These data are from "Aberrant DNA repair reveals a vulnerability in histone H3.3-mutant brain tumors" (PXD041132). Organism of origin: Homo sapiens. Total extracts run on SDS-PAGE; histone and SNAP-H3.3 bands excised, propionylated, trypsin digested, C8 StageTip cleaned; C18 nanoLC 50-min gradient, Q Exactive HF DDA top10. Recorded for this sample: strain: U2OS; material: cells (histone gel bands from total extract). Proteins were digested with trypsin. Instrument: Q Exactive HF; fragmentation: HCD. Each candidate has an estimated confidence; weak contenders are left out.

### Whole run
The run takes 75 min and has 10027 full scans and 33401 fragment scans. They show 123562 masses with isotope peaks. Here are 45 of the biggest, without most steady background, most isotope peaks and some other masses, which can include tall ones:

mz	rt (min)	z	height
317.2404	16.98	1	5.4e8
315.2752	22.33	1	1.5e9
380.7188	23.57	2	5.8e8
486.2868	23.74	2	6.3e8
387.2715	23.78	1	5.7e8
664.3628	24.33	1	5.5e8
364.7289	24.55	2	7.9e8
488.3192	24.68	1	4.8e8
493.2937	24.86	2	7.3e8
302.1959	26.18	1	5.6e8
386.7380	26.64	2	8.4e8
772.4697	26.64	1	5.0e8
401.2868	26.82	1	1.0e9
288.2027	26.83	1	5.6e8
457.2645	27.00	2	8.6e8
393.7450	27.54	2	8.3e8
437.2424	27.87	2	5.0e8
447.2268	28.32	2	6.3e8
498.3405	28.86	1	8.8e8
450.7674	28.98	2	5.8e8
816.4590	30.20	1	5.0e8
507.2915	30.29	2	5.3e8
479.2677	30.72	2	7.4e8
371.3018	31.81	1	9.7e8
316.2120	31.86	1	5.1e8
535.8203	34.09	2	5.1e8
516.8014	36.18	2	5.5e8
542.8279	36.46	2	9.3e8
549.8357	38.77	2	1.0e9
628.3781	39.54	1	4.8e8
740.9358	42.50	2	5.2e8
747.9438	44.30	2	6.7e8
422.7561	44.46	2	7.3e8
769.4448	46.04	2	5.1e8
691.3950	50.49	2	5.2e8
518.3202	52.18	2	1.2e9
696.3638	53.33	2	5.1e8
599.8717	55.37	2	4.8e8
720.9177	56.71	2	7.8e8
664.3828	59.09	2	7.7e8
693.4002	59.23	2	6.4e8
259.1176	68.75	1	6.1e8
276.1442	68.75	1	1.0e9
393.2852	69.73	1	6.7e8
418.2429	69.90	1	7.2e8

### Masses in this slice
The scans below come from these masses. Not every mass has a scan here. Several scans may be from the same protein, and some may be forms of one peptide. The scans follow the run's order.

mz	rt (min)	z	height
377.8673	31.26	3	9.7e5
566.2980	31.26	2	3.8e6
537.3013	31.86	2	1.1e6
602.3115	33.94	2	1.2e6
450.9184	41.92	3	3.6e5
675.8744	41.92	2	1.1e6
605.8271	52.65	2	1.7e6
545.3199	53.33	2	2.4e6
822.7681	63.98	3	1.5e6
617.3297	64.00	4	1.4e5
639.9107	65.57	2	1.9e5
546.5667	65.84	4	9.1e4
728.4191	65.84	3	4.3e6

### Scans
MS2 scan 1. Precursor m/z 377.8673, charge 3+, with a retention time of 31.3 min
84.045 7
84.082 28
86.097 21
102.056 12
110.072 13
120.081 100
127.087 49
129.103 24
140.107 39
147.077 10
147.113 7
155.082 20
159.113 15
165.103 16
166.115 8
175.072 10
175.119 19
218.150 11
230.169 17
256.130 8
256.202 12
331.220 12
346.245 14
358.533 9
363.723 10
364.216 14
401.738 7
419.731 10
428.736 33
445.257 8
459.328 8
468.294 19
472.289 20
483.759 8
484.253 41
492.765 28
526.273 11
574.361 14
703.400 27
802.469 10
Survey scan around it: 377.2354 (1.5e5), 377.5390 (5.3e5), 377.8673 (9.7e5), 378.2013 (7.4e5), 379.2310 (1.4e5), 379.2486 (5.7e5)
Peak annotations: 84.045 E-H2O immonium, 102.056 E immonium, 120.081 F immonium, 166.115 y2++, 175.119 y1, 331.220 y2, 364.216 y5++, 419.731 y6-H2O++, 428.736 y6++, 483.759 y7-H2O++, 484.253 y7-NH3++, 492.765 y7++, 526.273 y4-NH3
Call: FQEK[Propionyl]PDRR
Certainty: probable
Competing matches: none close
Source protein: Secernin-1 (SCRN1, Q12765)

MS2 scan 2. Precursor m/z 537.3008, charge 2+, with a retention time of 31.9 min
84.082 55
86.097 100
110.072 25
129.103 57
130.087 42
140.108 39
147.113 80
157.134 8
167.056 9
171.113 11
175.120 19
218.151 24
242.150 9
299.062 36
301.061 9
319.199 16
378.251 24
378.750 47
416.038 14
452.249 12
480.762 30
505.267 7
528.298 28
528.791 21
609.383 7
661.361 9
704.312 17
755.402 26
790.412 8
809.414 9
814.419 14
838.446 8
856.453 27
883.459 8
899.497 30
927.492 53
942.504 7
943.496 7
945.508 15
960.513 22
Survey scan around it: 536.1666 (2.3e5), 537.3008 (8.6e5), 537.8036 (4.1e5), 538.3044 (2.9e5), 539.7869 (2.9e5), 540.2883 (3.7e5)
Peak annotations: 84.082 K-NH3 immonium, 86.097 L/I immonium, 129.103 y1-H2O, 130.087 y1-NH3, 147.113 y1, 171.113 b2, 218.151 y2, 319.199 y3, 452.249 y8++, 480.762 y9++, 505.267 y5, 528.298 prec-H2O++, 528.791 prec-NH3++, 661.361 y6, 755.402 b7, 790.412 y7, 838.446 b8-H2O, 856.453 b8, 899.497 a9, 927.492 b9, 942.504 y9-H2O, 943.496 y9-NH3, 960.513 y9
Call: LGLERGETAK
Certainty: confident
Competing matches: none close
Source protein: Secernin-1 (SCRN1, Q12765)

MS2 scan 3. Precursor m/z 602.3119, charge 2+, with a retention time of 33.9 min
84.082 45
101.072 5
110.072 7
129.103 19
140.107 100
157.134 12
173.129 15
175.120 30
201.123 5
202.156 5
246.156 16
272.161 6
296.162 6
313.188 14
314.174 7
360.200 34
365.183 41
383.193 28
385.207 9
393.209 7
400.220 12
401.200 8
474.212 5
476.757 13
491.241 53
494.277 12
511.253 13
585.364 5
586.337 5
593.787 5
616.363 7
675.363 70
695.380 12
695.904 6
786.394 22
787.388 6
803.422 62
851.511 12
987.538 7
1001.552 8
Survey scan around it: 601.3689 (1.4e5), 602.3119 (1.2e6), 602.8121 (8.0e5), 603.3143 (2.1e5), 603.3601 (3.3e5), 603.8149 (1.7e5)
Peak annotations: 101.072 Q immonium, 175.120 y1, 246.156 y2, 272.161 internal SK[Propionyl], 313.188 internal K[Propionyl]Q, 360.200 y3, 383.193 b3-H2O, 400.220 internal SK[Propionyl]Q, 401.200 b3, 474.212 y4-NH3, 491.241 y4, 494.277 y7++, 511.253 b4-H2O, 675.363 y5, 695.380 b5-H2O, 786.394 y6-NH3, 803.422 y6, 987.538 y7
Call: ESK[Propionyl]QK[Propionyl]MNAR
Certainty: probable
Competing matches: none close
Source protein: DnaJ homolog subfamily C member 9 (DNAJC9, Q8WXX5)

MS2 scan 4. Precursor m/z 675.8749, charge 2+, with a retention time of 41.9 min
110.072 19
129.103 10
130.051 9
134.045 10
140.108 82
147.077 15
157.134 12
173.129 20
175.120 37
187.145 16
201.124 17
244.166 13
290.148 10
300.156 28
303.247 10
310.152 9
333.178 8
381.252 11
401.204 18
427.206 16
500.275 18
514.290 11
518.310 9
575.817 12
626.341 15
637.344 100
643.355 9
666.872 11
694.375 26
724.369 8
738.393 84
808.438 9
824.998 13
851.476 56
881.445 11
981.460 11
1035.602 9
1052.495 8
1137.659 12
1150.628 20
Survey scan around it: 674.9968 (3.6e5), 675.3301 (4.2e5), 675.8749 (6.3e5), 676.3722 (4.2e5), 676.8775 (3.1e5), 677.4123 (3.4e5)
Peak annotations: 110.072 H immonium, 173.129 a2, 175.120 y1, 201.124 b2, 290.148 y2, 300.156 internal DK[Propionyl], 401.204 internal TDK[Propionyl], 427.206 y3, 500.275 b4, 514.290 internal TDK[Propionyl]L, 575.817 y9++, 626.341 y10++, 637.344 y5, 666.872 prec-H2O++, 738.393 y6, 851.476 y7, 1035.602 y8, 1150.628 y9
Call: VTDK[Propionyl]LTPIHDR
Certainty: probable
Competing matches: none close
Source protein: Proteasome subunit beta type-6 (PSMB6, P28072)

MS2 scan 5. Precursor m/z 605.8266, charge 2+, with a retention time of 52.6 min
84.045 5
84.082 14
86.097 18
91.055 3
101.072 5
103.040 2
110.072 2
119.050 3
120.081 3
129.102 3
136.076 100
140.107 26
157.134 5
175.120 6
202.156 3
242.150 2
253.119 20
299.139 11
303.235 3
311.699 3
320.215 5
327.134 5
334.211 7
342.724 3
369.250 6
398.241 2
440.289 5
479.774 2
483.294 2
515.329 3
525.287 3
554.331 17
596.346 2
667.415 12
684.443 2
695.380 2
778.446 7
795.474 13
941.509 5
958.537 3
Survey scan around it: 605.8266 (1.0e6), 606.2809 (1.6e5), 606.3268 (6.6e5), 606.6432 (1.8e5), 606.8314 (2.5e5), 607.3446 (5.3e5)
Peak annotations: 84.045 Q-NH3 immonium, 84.082 K-NH3 immonium, 86.097 L/I immonium, 101.072 Q immonium, 136.076 Y immonium, 157.134 a1, 242.150 internal LQ, 253.119 y2, 299.139 internal YY-CO, 327.134 internal YY, 334.211 b5++, 369.250 b2, 398.241 b6++, 440.289 b3, 479.774 b7++, 483.294 internal K[Propionyl]ANL, 554.331 b4, 667.415 b5, 778.446 b6-NH3, 795.474 b6, 941.509 b7-NH3, 958.537 b7
Call: [Propionyl]-KK[Propionyl]ANLQYYA
Certainty: possible
Competing matches: K[Propionyl]K[Propionyl]ANLQYYA - possible
Source protein: 26S proteasome regulatory subunit 6A (PSMC3, P17980)

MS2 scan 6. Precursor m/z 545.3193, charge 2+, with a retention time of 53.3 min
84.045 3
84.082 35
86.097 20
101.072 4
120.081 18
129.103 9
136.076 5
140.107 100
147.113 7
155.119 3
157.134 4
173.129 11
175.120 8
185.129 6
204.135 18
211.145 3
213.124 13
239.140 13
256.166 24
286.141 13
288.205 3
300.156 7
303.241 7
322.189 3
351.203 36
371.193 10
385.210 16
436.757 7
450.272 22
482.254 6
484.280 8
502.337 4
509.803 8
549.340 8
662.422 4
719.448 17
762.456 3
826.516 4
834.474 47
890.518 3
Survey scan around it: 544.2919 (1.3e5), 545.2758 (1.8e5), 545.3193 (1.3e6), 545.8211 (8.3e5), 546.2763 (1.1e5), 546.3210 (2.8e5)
Peak annotations: 84.082 K-NH3 immonium, 86.097 L/I immonium, 120.081 F immonium, 129.103 y1-H2O, 147.113 y1, 204.135 y2, 239.140 b2-NH3, 256.166 b2, 286.141 internal DGL, 300.156 internal K[Propionyl]D, 351.203 y3, 371.193 b3, 385.210 internal DGLV, 450.272 y4, 509.803 y9++, 549.340 y5, 662.422 y6, 719.448 y7, 834.474 y8
Call: AK[Propionyl]DGLVVFGK
Certainty: probable
Competing matches: none close
Source protein: Secernin-1 (SCRN1, Q12765)

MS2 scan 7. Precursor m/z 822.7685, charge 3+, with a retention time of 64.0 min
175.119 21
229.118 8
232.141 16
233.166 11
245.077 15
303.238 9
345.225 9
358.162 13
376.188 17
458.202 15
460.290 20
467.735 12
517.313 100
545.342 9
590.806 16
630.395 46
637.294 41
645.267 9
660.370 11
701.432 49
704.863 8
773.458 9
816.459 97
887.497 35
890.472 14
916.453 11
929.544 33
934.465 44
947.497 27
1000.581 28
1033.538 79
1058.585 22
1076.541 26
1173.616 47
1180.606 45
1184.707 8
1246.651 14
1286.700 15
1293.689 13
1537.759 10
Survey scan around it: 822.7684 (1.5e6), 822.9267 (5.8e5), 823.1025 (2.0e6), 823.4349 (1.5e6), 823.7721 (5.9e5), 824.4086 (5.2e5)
Peak annotations: 175.119 y1, 229.118 internal ID, 245.077 internal DE, 358.162 internal IDE, 376.188 internal FID, 460.290 y3, 467.735 b9++, 517.313 y4, 590.806 b11++, 630.395 y5, 637.294 b6, 701.432 y6, 704.863 b13++, 816.459 y7, 916.453 b9-H2O, 929.544 y8, 934.465 b9, 1033.538 b10, 1058.585 y9, 1173.616 y10, 1180.606 b11, 1286.700 y11, 1293.689 b12, 1537.759 b14
Call: VAEEHAPSIVFIDEIDAIGTK[Propionyl]R
Certainty: probable
Competing matches: none close
Source protein: 26S proteasome regulatory subunit 4 (PSMC1, P62191)

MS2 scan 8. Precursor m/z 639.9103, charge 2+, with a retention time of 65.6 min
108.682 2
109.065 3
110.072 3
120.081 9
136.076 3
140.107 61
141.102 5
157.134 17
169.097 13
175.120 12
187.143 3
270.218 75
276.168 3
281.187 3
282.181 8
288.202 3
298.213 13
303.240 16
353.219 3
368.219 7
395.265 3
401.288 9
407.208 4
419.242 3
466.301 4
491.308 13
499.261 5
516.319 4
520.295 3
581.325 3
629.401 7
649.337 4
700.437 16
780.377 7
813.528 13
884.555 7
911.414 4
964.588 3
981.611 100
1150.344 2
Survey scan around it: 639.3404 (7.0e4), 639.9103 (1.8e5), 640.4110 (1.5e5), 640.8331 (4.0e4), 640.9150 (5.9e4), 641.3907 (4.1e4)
Peak annotations: 141.102 internal PA-CO, 157.134 a1, 169.097 internal PA, 175.120 y1, 270.218 a2, 281.187 b2-NH3, 282.181 internal LPA, 288.202 y2, 298.213 b2, 353.219 internal PAIA, 395.265 b3, 401.288 y3, 466.301 b4, 491.308 y9++, 516.319 y4, 629.401 y5, 700.437 y6, 813.528 y7, 884.555 y8, 964.588 y9-NH3, 981.611 y9
Call: K[Propionyl]LPAIALDLLR
Certainty: probable
Competing matches: none close
Source protein: Myb-binding protein 1A (MYBBP1A, Q9BQG0)

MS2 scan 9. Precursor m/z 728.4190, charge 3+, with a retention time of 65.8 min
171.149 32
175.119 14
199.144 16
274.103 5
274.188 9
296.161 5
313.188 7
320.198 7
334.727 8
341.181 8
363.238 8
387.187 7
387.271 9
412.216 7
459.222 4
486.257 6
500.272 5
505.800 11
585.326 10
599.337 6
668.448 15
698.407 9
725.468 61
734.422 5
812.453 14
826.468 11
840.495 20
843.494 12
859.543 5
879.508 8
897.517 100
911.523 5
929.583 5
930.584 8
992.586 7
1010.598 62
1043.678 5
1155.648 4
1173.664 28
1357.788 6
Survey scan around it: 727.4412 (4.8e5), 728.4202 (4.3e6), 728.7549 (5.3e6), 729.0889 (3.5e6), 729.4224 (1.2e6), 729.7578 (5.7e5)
Peak annotations: 171.149 a2, 175.119 y1, 199.144 b2, 274.103 internal GSE, 274.188 y2, 313.188 internal QK[Propionyl], 334.727 y5++, 363.238 y6++, 387.187 internal GSEL, 387.271 y3, 505.800 b9++, 585.326 b6, 668.448 y5, 698.407 b7, 725.468 y6, 734.422 y12-H2O++, 826.468 b8, 840.495 y7, 879.508 y8-H2O, 897.517 y8, 992.586 b9-H2O, 1010.598 b9, 1155.648 b10-H2O, 1173.664 b10, 1357.788 y11
Call: VVGSELIQK[Propionyl]YLGDGPK[Propionyl]LVR
Certainty: probable
Competing matches: none close
Source protein: 26S proteasome regulatory subunit 4 (PSMC1, P62191)

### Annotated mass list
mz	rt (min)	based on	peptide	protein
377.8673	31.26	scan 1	FQEK[Propionyl]PDRR	SCRN1
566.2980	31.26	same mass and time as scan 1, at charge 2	FQEK[Propionyl]PDRR	SCRN1
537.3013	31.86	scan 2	LGLERGETAK	SCRN1
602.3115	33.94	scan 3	ESK[Propionyl]QK[Propionyl]MNAR	DNAJC9
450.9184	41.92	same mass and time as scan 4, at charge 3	VTDK[Propionyl]LTPIHDR	PSMB6
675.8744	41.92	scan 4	VTDK[Propionyl]LTPIHDR	PSMB6
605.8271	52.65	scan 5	[Propionyl]-KK[Propionyl]ANLQYYA (site uncertain)	PSMC3
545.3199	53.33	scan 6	AK[Propionyl]DGLVVFGK	SCRN1
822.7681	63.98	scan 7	VAEEHAPSIVFIDEIDAIGTK[Propionyl]R	PSMC1
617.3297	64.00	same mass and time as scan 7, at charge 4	VAEEHAPSIVFIDEIDAIGTK[Propionyl]R	PSMC1
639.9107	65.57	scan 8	K[Propionyl]LPAIALDLLR	MYBBP1A
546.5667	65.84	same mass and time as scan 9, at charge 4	VVGSELIQK[Propionyl]YLGDGPK[Propionyl]LVR	PSMC1
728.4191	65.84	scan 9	VVGSELIQK[Propionyl]YLGDGPK[Propionyl]LVR	PSMC1

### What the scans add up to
- Scans 1, 2 and 6: 3 peptides of Secernin-1 (SCRN1, Q12765). These scans cover residues 17-26, 115-124 and 337-344 of its 414 residues.
- Scans 7 and 9: 2 peptides of 26S proteasome regulatory subunit 4 (PSMC1, P62191). These scans cover residues 250-268 and 273-294 of its 440 residues.